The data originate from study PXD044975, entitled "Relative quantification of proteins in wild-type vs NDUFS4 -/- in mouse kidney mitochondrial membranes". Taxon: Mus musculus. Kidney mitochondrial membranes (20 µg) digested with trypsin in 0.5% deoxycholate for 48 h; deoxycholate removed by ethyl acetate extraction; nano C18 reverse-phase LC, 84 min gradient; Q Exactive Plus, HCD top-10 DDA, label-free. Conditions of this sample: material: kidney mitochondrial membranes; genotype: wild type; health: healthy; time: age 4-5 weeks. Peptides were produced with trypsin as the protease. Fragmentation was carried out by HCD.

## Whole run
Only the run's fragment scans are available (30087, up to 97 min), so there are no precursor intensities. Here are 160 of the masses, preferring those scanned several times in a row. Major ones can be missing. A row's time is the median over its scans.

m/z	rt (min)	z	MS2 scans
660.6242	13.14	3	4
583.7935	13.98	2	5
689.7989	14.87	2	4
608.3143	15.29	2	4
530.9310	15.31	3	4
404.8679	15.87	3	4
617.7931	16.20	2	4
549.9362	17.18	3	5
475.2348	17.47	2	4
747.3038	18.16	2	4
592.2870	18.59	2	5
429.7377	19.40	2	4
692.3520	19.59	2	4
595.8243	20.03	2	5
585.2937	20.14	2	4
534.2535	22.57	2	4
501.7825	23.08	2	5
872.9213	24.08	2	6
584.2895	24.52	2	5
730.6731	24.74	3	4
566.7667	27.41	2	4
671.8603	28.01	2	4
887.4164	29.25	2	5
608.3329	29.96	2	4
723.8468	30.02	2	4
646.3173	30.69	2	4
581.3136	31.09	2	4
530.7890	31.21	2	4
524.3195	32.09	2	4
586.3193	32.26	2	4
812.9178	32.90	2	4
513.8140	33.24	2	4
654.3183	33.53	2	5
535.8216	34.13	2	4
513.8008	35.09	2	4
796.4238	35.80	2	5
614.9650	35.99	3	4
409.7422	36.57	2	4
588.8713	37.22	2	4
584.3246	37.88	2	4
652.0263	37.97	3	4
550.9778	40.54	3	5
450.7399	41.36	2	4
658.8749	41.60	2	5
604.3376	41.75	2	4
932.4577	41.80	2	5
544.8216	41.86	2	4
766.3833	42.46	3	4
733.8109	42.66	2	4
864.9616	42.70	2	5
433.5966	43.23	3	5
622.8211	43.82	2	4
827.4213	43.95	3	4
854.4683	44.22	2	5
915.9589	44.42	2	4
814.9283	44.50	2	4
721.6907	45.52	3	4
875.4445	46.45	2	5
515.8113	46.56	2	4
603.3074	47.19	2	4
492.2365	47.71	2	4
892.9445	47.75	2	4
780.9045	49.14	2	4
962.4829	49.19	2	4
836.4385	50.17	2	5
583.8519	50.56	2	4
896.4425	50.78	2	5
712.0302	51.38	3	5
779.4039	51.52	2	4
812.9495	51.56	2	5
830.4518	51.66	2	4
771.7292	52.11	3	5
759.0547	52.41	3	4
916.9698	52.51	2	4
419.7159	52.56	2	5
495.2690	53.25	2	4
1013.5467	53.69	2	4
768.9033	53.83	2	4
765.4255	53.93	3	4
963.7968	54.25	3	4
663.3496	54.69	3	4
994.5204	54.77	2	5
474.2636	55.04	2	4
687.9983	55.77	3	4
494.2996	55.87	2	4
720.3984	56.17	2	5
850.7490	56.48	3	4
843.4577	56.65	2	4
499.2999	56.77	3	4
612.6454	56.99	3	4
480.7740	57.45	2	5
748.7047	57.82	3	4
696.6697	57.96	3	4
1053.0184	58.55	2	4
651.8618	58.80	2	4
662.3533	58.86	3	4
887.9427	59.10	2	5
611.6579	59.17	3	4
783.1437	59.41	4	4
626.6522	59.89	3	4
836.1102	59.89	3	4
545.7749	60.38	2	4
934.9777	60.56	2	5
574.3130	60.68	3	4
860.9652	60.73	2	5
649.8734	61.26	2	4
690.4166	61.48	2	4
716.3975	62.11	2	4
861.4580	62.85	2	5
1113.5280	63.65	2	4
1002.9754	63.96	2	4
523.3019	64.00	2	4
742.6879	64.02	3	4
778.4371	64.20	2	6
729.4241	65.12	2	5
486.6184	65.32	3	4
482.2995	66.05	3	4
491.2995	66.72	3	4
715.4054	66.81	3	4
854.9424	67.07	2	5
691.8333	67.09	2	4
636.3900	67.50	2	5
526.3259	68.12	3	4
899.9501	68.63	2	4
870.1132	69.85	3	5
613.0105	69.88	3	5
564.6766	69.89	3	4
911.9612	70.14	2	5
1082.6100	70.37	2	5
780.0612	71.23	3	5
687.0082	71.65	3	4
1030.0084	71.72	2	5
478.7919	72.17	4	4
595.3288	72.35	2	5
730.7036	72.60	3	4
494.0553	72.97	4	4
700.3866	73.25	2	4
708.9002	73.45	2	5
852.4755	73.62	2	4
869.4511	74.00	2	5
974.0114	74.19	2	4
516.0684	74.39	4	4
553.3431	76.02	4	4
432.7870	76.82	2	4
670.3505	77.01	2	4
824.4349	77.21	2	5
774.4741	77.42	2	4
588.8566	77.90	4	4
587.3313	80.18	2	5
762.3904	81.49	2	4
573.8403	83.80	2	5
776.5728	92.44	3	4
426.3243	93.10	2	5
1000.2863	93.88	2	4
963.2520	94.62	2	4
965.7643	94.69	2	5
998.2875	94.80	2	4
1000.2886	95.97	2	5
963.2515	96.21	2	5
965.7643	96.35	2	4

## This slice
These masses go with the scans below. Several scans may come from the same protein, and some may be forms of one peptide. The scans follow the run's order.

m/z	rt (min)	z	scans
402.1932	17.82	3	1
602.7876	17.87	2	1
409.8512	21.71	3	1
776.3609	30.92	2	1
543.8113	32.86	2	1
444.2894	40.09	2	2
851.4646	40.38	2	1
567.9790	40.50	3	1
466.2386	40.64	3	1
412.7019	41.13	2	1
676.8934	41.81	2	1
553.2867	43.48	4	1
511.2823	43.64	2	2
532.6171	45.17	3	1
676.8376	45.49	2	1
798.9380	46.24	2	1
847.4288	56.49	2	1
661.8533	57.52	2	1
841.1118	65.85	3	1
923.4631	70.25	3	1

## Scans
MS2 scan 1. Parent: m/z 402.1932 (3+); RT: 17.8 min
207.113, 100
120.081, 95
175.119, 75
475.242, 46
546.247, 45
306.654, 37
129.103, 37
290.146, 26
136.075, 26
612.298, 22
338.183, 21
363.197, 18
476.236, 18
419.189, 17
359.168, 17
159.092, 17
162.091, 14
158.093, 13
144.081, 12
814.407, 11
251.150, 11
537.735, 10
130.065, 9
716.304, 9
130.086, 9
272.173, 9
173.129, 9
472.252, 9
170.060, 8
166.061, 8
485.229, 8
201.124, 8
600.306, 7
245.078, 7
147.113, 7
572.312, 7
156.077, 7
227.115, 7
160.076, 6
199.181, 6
Marked peaks: 158.093 y1-NH3 | 159.092 Imm-W | 173.129 a2 | 175.119 y1 | 201.124 b2 | 290.146 y2 | 359.168 internal SRD | 419.189 y3 | 472.252 b4 | 537.735 y8-NH3++ | 546.247 y8++ | 572.312 a5 | 600.306 b5 | 716.304 y5-NH3
Candidates: {"LSRDQWEDR": 0.99}
From: Ezrin (Ezr, P26040)

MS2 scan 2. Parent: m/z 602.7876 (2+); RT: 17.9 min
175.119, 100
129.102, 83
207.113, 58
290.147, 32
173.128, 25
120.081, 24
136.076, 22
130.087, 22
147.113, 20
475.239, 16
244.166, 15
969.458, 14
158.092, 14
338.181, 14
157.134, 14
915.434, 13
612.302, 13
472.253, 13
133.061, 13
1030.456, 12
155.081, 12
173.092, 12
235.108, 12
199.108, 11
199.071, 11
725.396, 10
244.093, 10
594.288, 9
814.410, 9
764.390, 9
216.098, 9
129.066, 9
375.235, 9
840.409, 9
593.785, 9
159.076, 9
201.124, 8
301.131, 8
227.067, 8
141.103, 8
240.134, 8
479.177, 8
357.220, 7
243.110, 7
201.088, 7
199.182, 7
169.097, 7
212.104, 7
Same neutral mass as scan 1, in a different charge state and at about the same time. Shared peaks include scan 1's b2, b4, y1 and y2.
Marked peaks: 158.092 y1-NH3 | 173.128 a2 | 175.119 y1 | 201.124 b2 | 290.147 y2 | 472.253 b4 | 593.785 p-H2O++ | 594.288 p-H2O++ M+1 | 915.434 b7 | 1030.456 b8
Candidates: {"LSRDQWEDR": 0.98}
From: Ezrin (Ezr, P26040)

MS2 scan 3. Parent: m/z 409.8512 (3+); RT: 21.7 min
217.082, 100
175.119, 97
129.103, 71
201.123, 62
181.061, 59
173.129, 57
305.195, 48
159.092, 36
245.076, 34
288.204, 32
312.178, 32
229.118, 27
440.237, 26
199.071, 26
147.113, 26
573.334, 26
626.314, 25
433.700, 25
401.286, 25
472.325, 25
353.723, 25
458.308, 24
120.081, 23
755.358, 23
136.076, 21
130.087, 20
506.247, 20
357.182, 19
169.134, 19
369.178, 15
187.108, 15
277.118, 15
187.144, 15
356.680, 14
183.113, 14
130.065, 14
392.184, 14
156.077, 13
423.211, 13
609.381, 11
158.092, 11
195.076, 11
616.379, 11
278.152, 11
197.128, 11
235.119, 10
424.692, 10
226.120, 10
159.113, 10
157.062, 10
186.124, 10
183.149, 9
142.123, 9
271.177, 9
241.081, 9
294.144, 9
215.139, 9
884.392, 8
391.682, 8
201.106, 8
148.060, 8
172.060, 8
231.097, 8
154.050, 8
Marked peaks: 158.092 y1-NH3 | 159.092 Imm-W | 175.119 y1 | 217.082 a2 | 245.076 b2 | 312.178 y2 | 369.178 y5-H2O++ | 423.211 y3-NH3 | 433.700 y6-H2O++ | 440.237 y3 | 626.314 y4 | 755.358 y5 | 884.392 y6
Candidates: {"DEVEEWQHR": 0.99}
From: Ezrin (Ezr, P26040)

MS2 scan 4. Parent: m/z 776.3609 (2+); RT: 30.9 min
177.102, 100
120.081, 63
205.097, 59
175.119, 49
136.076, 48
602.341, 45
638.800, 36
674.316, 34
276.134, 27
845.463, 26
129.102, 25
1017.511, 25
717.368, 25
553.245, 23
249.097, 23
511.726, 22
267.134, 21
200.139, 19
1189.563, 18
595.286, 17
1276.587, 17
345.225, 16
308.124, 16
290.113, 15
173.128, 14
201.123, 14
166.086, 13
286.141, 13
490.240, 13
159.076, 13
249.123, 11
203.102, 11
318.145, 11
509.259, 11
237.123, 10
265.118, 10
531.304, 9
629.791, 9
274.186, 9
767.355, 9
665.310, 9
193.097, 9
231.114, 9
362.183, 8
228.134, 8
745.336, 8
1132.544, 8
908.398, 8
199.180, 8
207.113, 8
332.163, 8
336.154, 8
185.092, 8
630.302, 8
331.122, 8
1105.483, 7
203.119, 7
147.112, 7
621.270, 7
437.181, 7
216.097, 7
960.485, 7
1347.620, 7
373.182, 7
Marked peaks: 120.081 Imm-F | 159.076 internal AS | 175.119 y1 | 177.102 a2 | 205.097 b2 | 216.097 internal ASG | 274.186 y2 | 276.134 b3 | 345.225 y3 | 509.259 y9++ | 531.304 y4 | 595.286 y11++ | 602.341 y5 | 629.791 y12-H2O++ | 638.800 y12++ | 665.310 y13-H2O++ | 674.316 y13++ | 717.368 y6 | 767.355 p-H2O++ | 845.463 y7 | 960.485 y8 | 1017.511 y9 | 1132.544 y10 | 1189.563 y11 | 1276.587 y12 | 1347.620 y13
Candidates: {"GFASGDGDKDAWAVR": 0.99}
From: Aspartate aminotransferase, mitochondrial (Got2, P05202)

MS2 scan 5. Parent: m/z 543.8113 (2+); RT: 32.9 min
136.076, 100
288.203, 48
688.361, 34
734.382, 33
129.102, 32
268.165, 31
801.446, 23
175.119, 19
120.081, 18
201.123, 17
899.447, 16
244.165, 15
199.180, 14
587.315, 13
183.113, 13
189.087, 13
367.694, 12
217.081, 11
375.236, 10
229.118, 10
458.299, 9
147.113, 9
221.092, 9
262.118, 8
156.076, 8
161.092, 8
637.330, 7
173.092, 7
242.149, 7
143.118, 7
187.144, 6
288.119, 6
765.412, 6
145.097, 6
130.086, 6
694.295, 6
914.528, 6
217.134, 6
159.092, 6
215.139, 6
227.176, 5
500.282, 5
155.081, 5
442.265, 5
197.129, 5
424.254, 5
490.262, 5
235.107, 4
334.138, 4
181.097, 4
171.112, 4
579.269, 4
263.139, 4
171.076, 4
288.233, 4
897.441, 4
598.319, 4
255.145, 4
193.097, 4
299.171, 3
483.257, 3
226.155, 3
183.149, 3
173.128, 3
Marked peaks: 145.097 a2 | 155.081 b2-H2O | 173.092 b2 | 175.119 y1 | 268.165 b3-H2O | 288.203 y2 | 483.257 y4-NH3 | 500.282 y4 | 587.315 y5 | 688.361 y6 | 801.446 y7 | 914.528 y8
Candidates: {"ATILTSPDLR": 0.99}
From: Aspartate aminotransferase, mitochondrial (Got2, P05202)

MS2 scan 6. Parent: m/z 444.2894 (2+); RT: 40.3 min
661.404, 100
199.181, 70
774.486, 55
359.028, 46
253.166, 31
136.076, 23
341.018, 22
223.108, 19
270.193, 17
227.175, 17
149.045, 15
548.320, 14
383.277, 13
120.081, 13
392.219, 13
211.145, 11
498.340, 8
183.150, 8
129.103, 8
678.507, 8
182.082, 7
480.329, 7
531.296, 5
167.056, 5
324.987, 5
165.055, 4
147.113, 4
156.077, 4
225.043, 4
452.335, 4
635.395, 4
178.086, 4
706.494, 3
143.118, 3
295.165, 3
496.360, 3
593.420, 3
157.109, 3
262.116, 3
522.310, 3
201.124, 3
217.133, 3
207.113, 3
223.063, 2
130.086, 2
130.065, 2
Marked peaks: 136.076 Imm-Y | 182.082 y1 | 183.150 internal PL-CO | 199.181 a2 | 211.145 internal PL | 227.175 b2 | 270.193 internal IR | 295.165 y2 | 383.277 internal LIR | 392.219 y3 | 480.329 internal LIRP | 496.360 b4 | 531.296 y4-NH3 | 548.320 y4 | 593.420 b5 | 661.404 y5 | 678.507 a6 | 706.494 b6 | 774.486 y6
Candidates: {"ILIRPLY": 0.99}
From: Aspartate aminotransferase, mitochondrial (Got2, P05202)

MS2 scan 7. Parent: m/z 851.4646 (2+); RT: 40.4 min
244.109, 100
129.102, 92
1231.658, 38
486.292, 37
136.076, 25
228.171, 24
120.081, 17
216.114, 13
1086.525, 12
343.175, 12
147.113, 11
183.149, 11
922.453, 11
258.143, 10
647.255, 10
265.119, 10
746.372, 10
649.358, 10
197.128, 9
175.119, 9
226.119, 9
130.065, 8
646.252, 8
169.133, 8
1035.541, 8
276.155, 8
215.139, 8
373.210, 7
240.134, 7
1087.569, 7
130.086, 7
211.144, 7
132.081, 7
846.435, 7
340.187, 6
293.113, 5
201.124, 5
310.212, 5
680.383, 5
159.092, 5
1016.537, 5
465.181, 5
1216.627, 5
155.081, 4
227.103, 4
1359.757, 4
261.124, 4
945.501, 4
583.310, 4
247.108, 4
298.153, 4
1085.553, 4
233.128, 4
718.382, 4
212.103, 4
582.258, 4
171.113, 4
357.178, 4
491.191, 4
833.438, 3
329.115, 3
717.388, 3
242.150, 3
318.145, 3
Marked peaks: 129.102 y1-H2O | 130.086 y1-NH3 | 136.076 Imm-Y | 147.113 y1 | 159.092 Imm-W | 169.133 internal PV-CO | 171.113 internal IG | 183.149 internal PL-CO | 197.128 internal PV | 211.144 internal PL | 216.114 a2 | 228.171 internal VK | 233.128 internal YP-CO | 244.109 b2 | 258.143 y2-H2O | 261.124 internal YP | 265.119 internal EY-CO | 276.155 y2 | 293.113 internal EY | 310.212 internal PVI | 340.187 internal PLE | 343.175 b3 | 486.292 y4 | 583.310 internal PVIGSE | 649.358 y5 | 680.383 y12++ | 922.453 y8 | 1035.541 y9 | 1216.627 b11 | 1231.658 y11 | 1359.757 y12
Candidates: {"GWVKPVIGSEYPLEK": 0.99}
From: Quinone oxidoreductase (Cryz, P47199)

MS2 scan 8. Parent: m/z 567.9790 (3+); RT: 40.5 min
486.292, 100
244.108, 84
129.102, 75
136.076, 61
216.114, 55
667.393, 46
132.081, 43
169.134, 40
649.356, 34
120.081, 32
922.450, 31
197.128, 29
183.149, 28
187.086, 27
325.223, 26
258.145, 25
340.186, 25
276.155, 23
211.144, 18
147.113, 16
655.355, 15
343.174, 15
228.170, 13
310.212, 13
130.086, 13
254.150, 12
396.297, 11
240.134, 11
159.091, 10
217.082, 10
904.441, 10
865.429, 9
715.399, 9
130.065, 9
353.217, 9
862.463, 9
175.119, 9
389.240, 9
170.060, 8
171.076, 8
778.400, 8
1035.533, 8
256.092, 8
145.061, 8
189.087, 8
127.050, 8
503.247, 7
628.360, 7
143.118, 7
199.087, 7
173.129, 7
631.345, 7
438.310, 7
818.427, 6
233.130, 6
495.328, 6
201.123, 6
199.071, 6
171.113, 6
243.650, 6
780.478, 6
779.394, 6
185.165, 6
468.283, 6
The same neutral mass as scan 7, at another charge and at about the same time. The peaks in common include scan 7's b2, b3, y1, y2, y4, y5, y8 and y9.
Marked peaks: 127.050 internal GS-H2O | 129.102 y1-H2O | 130.086 y1-NH3 | 136.076 Imm-Y | 143.118 internal IG-CO | 145.061 internal GS | 147.113 y1 | 159.091 Imm-W | 169.134 internal PV-CO | 171.113 internal IG | 183.149 internal PL-CO | 189.087 internal SE-CO | 197.128 internal PV | 199.071 internal SE-H2O | 211.144 internal PL | 216.114 a2 | 217.082 internal SE | 228.170 internal VK | 243.650 y4++ | 244.108 b2 | 258.145 y2-H2O | 276.155 y2 | 310.212 internal PVI | 325.223 internal VKP | 340.186 internal PLE | 343.174 b3 | 389.240 y3 | 438.310 internal KPVI | 468.283 y4-H2O | 486.292 y4 | 503.247 internal EYPL | 631.345 y5-H2O | 649.356 y5 | 667.393 b6 | 778.400 y6 | 780.478 b7 | 865.429 y7 | 904.441 y8-H2O | 922.450 y8 | 1035.533 y9
Candidates: {"GWVKPVIGSEYPLEK": 0.99}
From: Quinone oxidoreductase (Cryz, P47199)

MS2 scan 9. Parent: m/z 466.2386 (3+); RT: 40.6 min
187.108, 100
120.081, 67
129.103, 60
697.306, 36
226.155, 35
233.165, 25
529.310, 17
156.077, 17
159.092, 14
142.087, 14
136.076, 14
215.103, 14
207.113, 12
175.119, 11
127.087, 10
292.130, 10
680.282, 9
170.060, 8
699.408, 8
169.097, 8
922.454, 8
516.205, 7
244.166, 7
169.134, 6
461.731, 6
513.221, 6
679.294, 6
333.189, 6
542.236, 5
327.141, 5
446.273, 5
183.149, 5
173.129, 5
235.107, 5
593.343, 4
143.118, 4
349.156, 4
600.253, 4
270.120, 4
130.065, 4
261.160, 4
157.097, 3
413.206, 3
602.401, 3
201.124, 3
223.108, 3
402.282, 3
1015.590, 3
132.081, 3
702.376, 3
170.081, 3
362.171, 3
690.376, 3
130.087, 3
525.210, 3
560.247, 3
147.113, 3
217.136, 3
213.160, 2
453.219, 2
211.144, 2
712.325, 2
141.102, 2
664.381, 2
Marked peaks: 120.081 Imm-F | 156.077 y1 | 159.092 Imm-W | 183.149 internal LP-CO | 187.108 a2 | 211.144 internal LP | 215.103 b2 | 226.155 internal PK | 233.165 internal FL-CO | 261.160 internal FL | 270.120 y2 | 327.141 y3 | 349.156 y6++ | 362.171 b3 | 413.206 y7++ | 453.219 y8-NH3++ | 461.731 y8++ | 513.221 y4 | 542.236 internal PSWGN | 600.253 y5 | 679.294 y6-H2O | 680.282 y6-NH3 | 697.306 y6 | 922.454 y8
Candidates: {"DVFLPKPSWGNH": 0.99}
From: Aspartate aminotransferase, mitochondrial (Got2, P05202)

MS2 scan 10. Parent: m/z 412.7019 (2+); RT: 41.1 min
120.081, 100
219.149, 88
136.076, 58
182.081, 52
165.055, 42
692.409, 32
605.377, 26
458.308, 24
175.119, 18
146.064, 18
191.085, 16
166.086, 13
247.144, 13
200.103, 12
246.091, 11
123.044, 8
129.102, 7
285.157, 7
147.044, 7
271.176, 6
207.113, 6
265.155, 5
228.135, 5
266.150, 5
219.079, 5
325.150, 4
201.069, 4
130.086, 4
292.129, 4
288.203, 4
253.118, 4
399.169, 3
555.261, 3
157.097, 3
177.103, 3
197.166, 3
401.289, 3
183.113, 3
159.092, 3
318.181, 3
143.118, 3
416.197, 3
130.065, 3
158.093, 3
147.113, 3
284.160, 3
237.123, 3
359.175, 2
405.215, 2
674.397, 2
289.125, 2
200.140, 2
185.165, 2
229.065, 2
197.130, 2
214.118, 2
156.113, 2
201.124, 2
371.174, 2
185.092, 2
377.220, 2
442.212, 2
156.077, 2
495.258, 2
Marked peaks: 136.076 Imm-Y | 182.081 y1 | 214.118 internal GVG | 228.135 internal VGA | 229.065 b2-NH3 | 246.091 b2 | 253.118 y2 | 285.157 internal NLG | 292.129 y3-H2O | 359.175 b3 | 399.169 b4-NH3 | 416.197 b4 | 555.261 b6-NH3
Candidates: {"MNLGVGAY": 0.70}
From: Aspartate aminotransferase, mitochondrial (Got2, P05202), if the peptide is right

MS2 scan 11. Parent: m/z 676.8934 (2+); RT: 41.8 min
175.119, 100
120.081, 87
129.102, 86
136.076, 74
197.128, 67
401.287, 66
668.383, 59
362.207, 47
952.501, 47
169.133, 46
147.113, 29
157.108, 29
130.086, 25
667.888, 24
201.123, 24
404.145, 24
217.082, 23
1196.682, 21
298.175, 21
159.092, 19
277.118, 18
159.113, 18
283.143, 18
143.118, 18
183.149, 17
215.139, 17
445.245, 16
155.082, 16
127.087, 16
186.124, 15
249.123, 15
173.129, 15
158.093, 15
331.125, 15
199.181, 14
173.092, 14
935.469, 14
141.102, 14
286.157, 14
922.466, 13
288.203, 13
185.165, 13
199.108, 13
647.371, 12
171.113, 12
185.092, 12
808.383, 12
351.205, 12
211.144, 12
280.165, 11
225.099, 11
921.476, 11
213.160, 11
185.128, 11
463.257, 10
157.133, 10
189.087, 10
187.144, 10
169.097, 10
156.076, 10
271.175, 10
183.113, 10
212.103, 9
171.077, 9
Marked peaks: 157.108 y1-H2O | 158.093 y1-NH3 | 159.092 Imm-W | 175.119 y1 | 271.175 y2-NH3 | 288.203 y2 | 401.287 y3 | 667.888 p-H2O++ | 668.383 p-NH3++ | 935.469 b8-NH3 | 952.501 b8 | 1196.682 y10
Candidates: {"RPVWINADILR": 0.99}
From: Protein FAM151A (Fam151a, Q8QZW3)

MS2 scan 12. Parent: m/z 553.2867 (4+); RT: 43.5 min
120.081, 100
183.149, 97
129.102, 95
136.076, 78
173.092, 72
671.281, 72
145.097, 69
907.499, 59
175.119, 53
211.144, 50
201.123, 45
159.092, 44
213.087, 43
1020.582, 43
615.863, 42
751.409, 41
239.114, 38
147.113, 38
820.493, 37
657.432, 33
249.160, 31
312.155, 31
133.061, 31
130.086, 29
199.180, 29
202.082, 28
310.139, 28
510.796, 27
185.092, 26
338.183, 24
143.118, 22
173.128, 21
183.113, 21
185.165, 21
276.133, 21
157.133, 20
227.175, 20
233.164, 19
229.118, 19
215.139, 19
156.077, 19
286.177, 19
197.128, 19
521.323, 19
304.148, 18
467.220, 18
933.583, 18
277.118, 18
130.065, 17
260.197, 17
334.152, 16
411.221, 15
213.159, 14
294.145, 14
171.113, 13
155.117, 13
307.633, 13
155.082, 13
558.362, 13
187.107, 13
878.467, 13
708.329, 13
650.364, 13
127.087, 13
Marked peaks: 120.081 Imm-F | 175.119 y1 | 239.114 b2 | 307.633 b5++ | 310.139 internal PPD | 338.183 b3 | 467.220 b4 | 510.796 y9++ | 521.323 y4 | 615.863 y11++ | 650.364 y5 | 671.281 b6 | 751.409 y6 | 907.499 y8 | 1020.582 y9
Candidates: {"THVEM[Oxidation]GPPDPILGVTEAFKR": 0.99}
From: Aspartate aminotransferase, mitochondrial (Got2, P05202)

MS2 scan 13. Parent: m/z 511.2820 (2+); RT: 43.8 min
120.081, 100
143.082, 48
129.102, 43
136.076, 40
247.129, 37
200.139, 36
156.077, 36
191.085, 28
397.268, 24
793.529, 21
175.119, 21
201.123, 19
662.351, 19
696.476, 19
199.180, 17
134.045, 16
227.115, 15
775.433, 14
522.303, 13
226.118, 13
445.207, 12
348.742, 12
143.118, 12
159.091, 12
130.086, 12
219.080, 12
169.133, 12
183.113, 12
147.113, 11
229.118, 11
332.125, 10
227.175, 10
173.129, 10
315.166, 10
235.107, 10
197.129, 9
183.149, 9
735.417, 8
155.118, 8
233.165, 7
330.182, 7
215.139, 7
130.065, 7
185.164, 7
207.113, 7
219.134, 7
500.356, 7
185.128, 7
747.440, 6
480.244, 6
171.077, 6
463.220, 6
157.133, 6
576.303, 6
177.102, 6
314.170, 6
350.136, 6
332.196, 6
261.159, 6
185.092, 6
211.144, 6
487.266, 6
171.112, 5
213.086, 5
Marked peaks: 120.081 Imm-F | 134.045 y1 | 183.113 b2-NH3 | 200.139 b2 | 229.118 y2-H2O | 247.129 y2 | 315.166 b3 | 332.125 internal DFS-H2O | 350.136 internal DFS | 445.207 b4-NH3 | 463.220 internal DFSL | 662.351 b6 | 747.440 a7 | 775.433 b7
Candidates: {"AKDFSLILD": 0.98}
From: Prohibitin-2 (Phb2, O35129)

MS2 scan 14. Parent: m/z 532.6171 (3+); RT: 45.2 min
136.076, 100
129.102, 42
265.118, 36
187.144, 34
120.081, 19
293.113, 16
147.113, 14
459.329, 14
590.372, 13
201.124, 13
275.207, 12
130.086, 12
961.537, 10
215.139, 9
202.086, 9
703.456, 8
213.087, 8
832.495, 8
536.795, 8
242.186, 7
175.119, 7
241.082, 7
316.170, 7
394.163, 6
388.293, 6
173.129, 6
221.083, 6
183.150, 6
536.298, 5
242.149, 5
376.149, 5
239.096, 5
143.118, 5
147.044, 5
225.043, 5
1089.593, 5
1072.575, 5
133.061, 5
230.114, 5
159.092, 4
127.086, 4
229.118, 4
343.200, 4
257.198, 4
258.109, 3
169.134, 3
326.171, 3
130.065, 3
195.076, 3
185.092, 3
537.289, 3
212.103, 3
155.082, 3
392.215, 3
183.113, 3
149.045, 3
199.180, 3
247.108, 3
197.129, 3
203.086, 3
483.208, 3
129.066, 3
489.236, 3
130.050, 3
Marked peaks: 129.102 y1-H2O | 130.086 y1-NH3 | 136.076 Imm-Y | 147.113 y1 | 187.144 internal TL-CO | 197.129 internal TL-H2O | 203.086 internal MA | 215.139 internal TL | 230.114 internal QE-CO | 242.149 internal LQ | 242.186 internal LK | 257.198 y2-H2O | 258.109 internal QE | 265.118 a2 | 275.207 y2 | 293.113 b2 | 316.170 internal LMA | 343.200 internal TLQ | 376.149 b3-H2O | 388.293 y3 | 394.163 b3 | 459.329 y4 | 489.236 b4-H2O | 536.298 y9-H2O++ | 536.795 y9-NH3++ | 590.372 y5 | 703.456 y6 | 832.495 y7 | 961.537 y8 | 1072.575 y9-NH3 | 1089.593 y9
Candidates: {"YETLQEELMALKK": 0.99}
From: Keratin, type I cytoskeletal 9 (KRT9, P35527, Homo sapiens) (or a close relative), a common contaminant

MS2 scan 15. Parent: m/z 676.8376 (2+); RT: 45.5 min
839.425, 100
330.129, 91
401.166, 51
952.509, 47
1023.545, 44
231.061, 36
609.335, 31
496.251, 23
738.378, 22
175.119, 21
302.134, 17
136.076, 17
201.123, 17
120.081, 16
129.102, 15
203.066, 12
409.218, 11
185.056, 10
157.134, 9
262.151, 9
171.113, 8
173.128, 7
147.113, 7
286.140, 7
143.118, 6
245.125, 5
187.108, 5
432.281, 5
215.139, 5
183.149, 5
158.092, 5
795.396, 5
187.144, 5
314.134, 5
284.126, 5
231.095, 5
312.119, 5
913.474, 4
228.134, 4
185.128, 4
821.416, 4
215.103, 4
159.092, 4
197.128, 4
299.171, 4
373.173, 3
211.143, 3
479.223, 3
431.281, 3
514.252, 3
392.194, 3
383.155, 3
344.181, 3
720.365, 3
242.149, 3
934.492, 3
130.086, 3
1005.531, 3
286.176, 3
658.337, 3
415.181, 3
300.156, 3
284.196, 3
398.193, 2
Marked peaks: 120.081 Imm-F | 143.118 internal VA-CO | 157.134 internal AI-CO | 158.092 y1-NH3 | 171.113 internal VA | 173.128 internal LS-CO | 175.119 y1 | 185.128 internal AI | 187.108 internal DV-CO | 187.144 internal IT-CO | 197.128 internal IT-H2O | 201.123 internal LS | 203.066 a2 | 215.103 internal DV | 215.139 internal IT | 231.061 b2 | 231.095 internal TE | 245.125 y2-NH3 | 262.151 y2 | 284.196 internal VAI | 286.140 internal DVA | 286.176 internal AIT | 302.134 a3 | 312.119 b3-H2O | 330.129 b3 | 344.181 internal ITE | 373.173 a4 | 383.155 b4-H2O | 392.194 y3-NH3 | 401.166 b4 | 409.218 y3 | 479.223 y4-NH3 | 496.251 y4 | 514.252 b5 | 609.335 y5 | 720.365 y6-H2O | 738.378 y6 | 821.416 y7-H2O | 839.425 y7 | 934.492 y8-H2O | 952.509 y8 | 1005.531 y9-H2O | 1023.545 y9
Candidates: {"DDVAITELSFSR": 0.99}
From: Prohibitin-2 (Phb2, O35129)

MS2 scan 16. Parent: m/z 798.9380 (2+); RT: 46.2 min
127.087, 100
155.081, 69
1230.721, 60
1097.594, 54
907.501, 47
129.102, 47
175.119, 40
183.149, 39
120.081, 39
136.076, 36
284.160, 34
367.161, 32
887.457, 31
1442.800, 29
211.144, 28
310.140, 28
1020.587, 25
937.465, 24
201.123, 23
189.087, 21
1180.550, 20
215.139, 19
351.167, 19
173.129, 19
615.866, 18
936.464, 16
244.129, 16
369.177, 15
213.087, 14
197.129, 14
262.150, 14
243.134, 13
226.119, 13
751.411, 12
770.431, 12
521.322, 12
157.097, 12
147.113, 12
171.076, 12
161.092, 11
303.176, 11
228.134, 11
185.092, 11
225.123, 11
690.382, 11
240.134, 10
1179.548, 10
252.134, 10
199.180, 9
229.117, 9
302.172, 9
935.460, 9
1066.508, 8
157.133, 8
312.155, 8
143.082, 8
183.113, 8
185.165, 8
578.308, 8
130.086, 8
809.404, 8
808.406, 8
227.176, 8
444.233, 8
Against scan 12, this peptide measures about 613.26 Da lighter. The peaks in common include that scan's y1, y4, y6, y8, y9 and y11++.
Marked peaks: 120.081 Imm-F | 127.087 a2 | 155.081 b2 | 175.119 y1 | 252.134 b3 | 310.140 internal PPD | 367.161 b4 | 521.322 y4 | 615.866 y11++ | 690.382 b7 | 751.411 y6 | 770.431 y14++ | 907.501 y8 | 1020.587 y9 | 1230.721 y11 | 1442.800 y13
Candidates: {"GPPDPILGVTEAFKR": 0.99}
From: Aspartate aminotransferase, mitochondrial (Got2, P05202)

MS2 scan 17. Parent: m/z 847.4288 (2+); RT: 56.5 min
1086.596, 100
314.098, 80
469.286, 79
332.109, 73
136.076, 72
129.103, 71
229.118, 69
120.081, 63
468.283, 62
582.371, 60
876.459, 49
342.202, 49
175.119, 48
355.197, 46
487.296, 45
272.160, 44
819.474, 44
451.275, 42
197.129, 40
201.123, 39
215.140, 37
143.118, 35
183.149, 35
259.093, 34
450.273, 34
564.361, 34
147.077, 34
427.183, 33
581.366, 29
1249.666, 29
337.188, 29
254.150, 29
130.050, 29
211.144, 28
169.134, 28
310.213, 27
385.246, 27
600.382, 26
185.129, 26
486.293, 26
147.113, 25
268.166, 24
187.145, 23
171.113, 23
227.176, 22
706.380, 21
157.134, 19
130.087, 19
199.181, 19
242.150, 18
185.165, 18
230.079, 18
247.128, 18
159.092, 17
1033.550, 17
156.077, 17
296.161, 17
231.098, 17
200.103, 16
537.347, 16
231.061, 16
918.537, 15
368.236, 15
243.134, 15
Marked peaks: 120.081 Imm-F | 136.076 Imm-Y | 175.119 y1 | 231.061 b2 | 314.098 b3-H2O | 332.109 b3 | 427.183 b4-H2O | 876.459 y7 | 1086.596 y9 | 1249.666 y10
Candidates: {"DDTIYPLPETLNFR": 0.85}
From: Quinone oxidoreductase (Cryz, P47199)

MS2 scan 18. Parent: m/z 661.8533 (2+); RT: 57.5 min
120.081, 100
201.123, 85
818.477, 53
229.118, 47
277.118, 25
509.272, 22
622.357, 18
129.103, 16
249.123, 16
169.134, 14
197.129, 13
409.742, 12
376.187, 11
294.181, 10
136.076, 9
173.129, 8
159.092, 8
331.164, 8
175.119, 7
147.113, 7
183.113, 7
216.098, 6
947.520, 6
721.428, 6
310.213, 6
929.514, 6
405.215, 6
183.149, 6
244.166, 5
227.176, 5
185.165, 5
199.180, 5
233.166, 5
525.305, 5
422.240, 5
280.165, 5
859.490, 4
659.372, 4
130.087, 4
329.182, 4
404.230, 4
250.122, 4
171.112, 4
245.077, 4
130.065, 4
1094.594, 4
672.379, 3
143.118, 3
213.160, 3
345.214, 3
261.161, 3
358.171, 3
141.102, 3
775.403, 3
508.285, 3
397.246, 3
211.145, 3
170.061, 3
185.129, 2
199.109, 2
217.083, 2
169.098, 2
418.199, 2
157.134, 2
Marked peaks: 120.081 Imm-F | 129.103 y1-H2O | 130.087 y1-NH3 | 147.113 y1 | 169.134 internal PV-CO | 185.165 internal VL-CO | 197.129 internal PV | 201.123 a2 | 213.160 internal VL | 216.098 internal SQ | 229.118 b2 | 233.166 internal LF-CO | 249.123 internal FE-CO | 261.161 internal LF | 277.118 internal FE | 294.181 y2 | 310.213 internal PVL | 329.182 internal LSQ | 376.187 b3 | 397.246 internal PVLS | 404.230 y3-H2O | 405.215 y3-NH3 | 409.742 y7++ | 422.240 y3 | 509.272 y4 | 525.305 internal PVLSQ | 622.357 y5 | 721.428 y6 | 818.477 y7 | 929.514 y8-H2O | 947.520 y8 | 1094.594 y9
Candidates: {"DLFEPVLSQFK": 0.99}
From: Protein FAM151A (Fam151a, Q8QZW3)

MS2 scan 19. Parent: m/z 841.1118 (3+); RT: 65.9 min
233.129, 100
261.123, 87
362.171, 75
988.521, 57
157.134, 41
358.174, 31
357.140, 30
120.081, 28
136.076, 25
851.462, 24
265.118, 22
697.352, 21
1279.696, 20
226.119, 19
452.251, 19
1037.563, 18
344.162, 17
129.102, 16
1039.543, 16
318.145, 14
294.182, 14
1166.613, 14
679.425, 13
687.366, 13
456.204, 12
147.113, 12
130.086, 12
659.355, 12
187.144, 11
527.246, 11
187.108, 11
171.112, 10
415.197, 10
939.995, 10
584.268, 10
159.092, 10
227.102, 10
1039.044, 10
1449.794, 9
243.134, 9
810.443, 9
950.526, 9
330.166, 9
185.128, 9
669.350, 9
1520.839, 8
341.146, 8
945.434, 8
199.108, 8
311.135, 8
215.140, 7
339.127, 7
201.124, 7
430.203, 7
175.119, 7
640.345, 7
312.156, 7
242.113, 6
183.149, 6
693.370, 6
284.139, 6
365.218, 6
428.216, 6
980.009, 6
Marked peaks: 120.081 Imm-F | 129.102 y1-H2O | 130.086 y1-NH3 | 136.076 Imm-Y | 147.113 y1 | 157.134 a2 | 185.128 b2 | 242.113 internal PGS | 294.182 y2 | 312.156 internal IES-H2O | 330.166 internal IES | 344.162 internal PYT-H2O | 357.140 internal PGSD | 362.171 internal PYT | 365.218 y3 | 452.251 y4 | 527.246 internal PGSDVA | 640.345 y12++ | 851.462 y8 | 939.995 y19++ | 950.526 y9 | 980.009 y20-NH3++ | 988.521 y20++ | 1037.563 y10 | 1039.044 y21++ | 1039.543 y21++ M+1 | 1166.613 y11 | 1279.696 y12 | 1449.794 y14 | 1520.839 y15
Candidates: {"ALPYTPGSDVAGIIESVGDKVSAFK": 0.99}
From: Quinone oxidoreductase (Cryz, P47199)

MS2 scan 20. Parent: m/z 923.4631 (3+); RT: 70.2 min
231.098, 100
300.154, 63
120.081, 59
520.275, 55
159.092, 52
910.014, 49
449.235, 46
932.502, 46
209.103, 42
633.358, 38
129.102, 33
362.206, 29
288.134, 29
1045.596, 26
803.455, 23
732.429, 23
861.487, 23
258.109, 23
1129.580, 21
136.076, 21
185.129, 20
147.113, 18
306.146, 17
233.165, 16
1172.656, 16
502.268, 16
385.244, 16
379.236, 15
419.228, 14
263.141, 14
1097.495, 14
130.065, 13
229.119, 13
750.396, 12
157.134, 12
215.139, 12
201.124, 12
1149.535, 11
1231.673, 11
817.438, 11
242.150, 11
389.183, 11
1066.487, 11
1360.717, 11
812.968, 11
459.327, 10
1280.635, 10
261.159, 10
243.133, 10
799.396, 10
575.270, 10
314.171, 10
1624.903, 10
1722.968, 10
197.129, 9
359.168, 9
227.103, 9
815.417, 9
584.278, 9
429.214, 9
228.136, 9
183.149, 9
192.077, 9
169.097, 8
Marked peaks: 129.102 y1-H2O | 136.076 Imm-Y | 147.113 y1 | 159.092 Imm-W | 209.103 b2 | 300.154 internal EAV | 314.171 internal LEA | 362.206 y3 | 379.236 internal PPAI | 429.214 internal EWL | 449.235 y4 | 502.268 y5-H2O | 520.275 y5 | 575.270 b11-H2O++ | 584.278 b11++ | 633.358 y6 | 732.429 y7 | 750.396 b7 | 803.455 y8 | 932.502 y9 | 1045.596 y10 | 1066.487 b10 | 1149.535 b11-H2O | 1231.673 y11 | 1280.635 b12 | 1360.717 y12
Candidates: {"AHPPAIYSDNTLQEWLEAVLASSQK": 0.90}
From: Protein FAM151A (Fam151a, Q8QZW3)

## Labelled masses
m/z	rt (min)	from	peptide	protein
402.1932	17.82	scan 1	LSRDQWEDR	Ezr
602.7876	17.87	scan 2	LSRDQWEDR	Ezr
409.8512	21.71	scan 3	DEVEEWQHR	Ezr
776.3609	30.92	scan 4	GFASGDGDKDAWAVR	Got2
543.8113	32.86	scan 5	ATILTSPDLR	Got2
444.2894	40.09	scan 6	ILIRPLY	Got2
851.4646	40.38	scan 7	GWVKPVIGSEYPLEK	Cryz
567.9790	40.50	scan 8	GWVKPVIGSEYPLEK	Cryz
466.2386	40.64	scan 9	DVFLPKPSWGNH	Got2
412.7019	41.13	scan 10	MNLGVGAY (uncertain)	Got2, if the peptide is right
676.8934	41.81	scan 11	RPVWINADILR	Fam151a
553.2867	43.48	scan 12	THVEM[Oxidation]GPPDPILGVTEAFKR	Got2
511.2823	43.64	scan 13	AKDFSLILD	Phb2
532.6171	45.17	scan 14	YETLQEELMALKK	KRT9 of Homo sapiens (or a close relative), a contaminant
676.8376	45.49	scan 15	DDVAITELSFSR	Phb2
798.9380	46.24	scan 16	GPPDPILGVTEAFKR	Got2
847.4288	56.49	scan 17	DDTIYPLPETLNFR	Cryz
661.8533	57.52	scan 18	DLFEPVLSQFK	Fam151a
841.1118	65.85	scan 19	ALPYTPGSDVAGIIESVGDKVSAFK	Cryz
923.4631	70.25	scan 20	AHPPAIYSDNTLQEWLEAVLASSQK	Fam151a

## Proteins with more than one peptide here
- Scans 1, 2 and 3: 2 peptides of Ezrin (Ezr, P26040). These scans cover residues 163-171 and 440-448 of its 586 residues.
- Scans 4, 5, 6, 9, 12 and 16: 6 peptides of Aspartate aminotransferase, mitochondrial (Got2, P05202). These scans cover residues 34-53, 154-165, 248-262, 310-316 and 328-337 of its 430 residues. Scan 10 may belong here too.
- Scans 7, 8, 17 and 19: 3 peptides of Quinone oxidoreductase (Cryz, P47199). These scans cover residues 64-88, 111-124 and 295-309 of its 331 residues.
- Scans 11, 18 and 20: 3 peptides of Protein FAM151A (Fam151a, Q8QZW3). These scans cover residues 118-142, 172-182 and 304-314 of its 608 residues.
- Scans 13 and 15: 2 peptides of Prohibitin-2 (Phb2, O35129). These scans cover residues 172-191 of its 299 residues.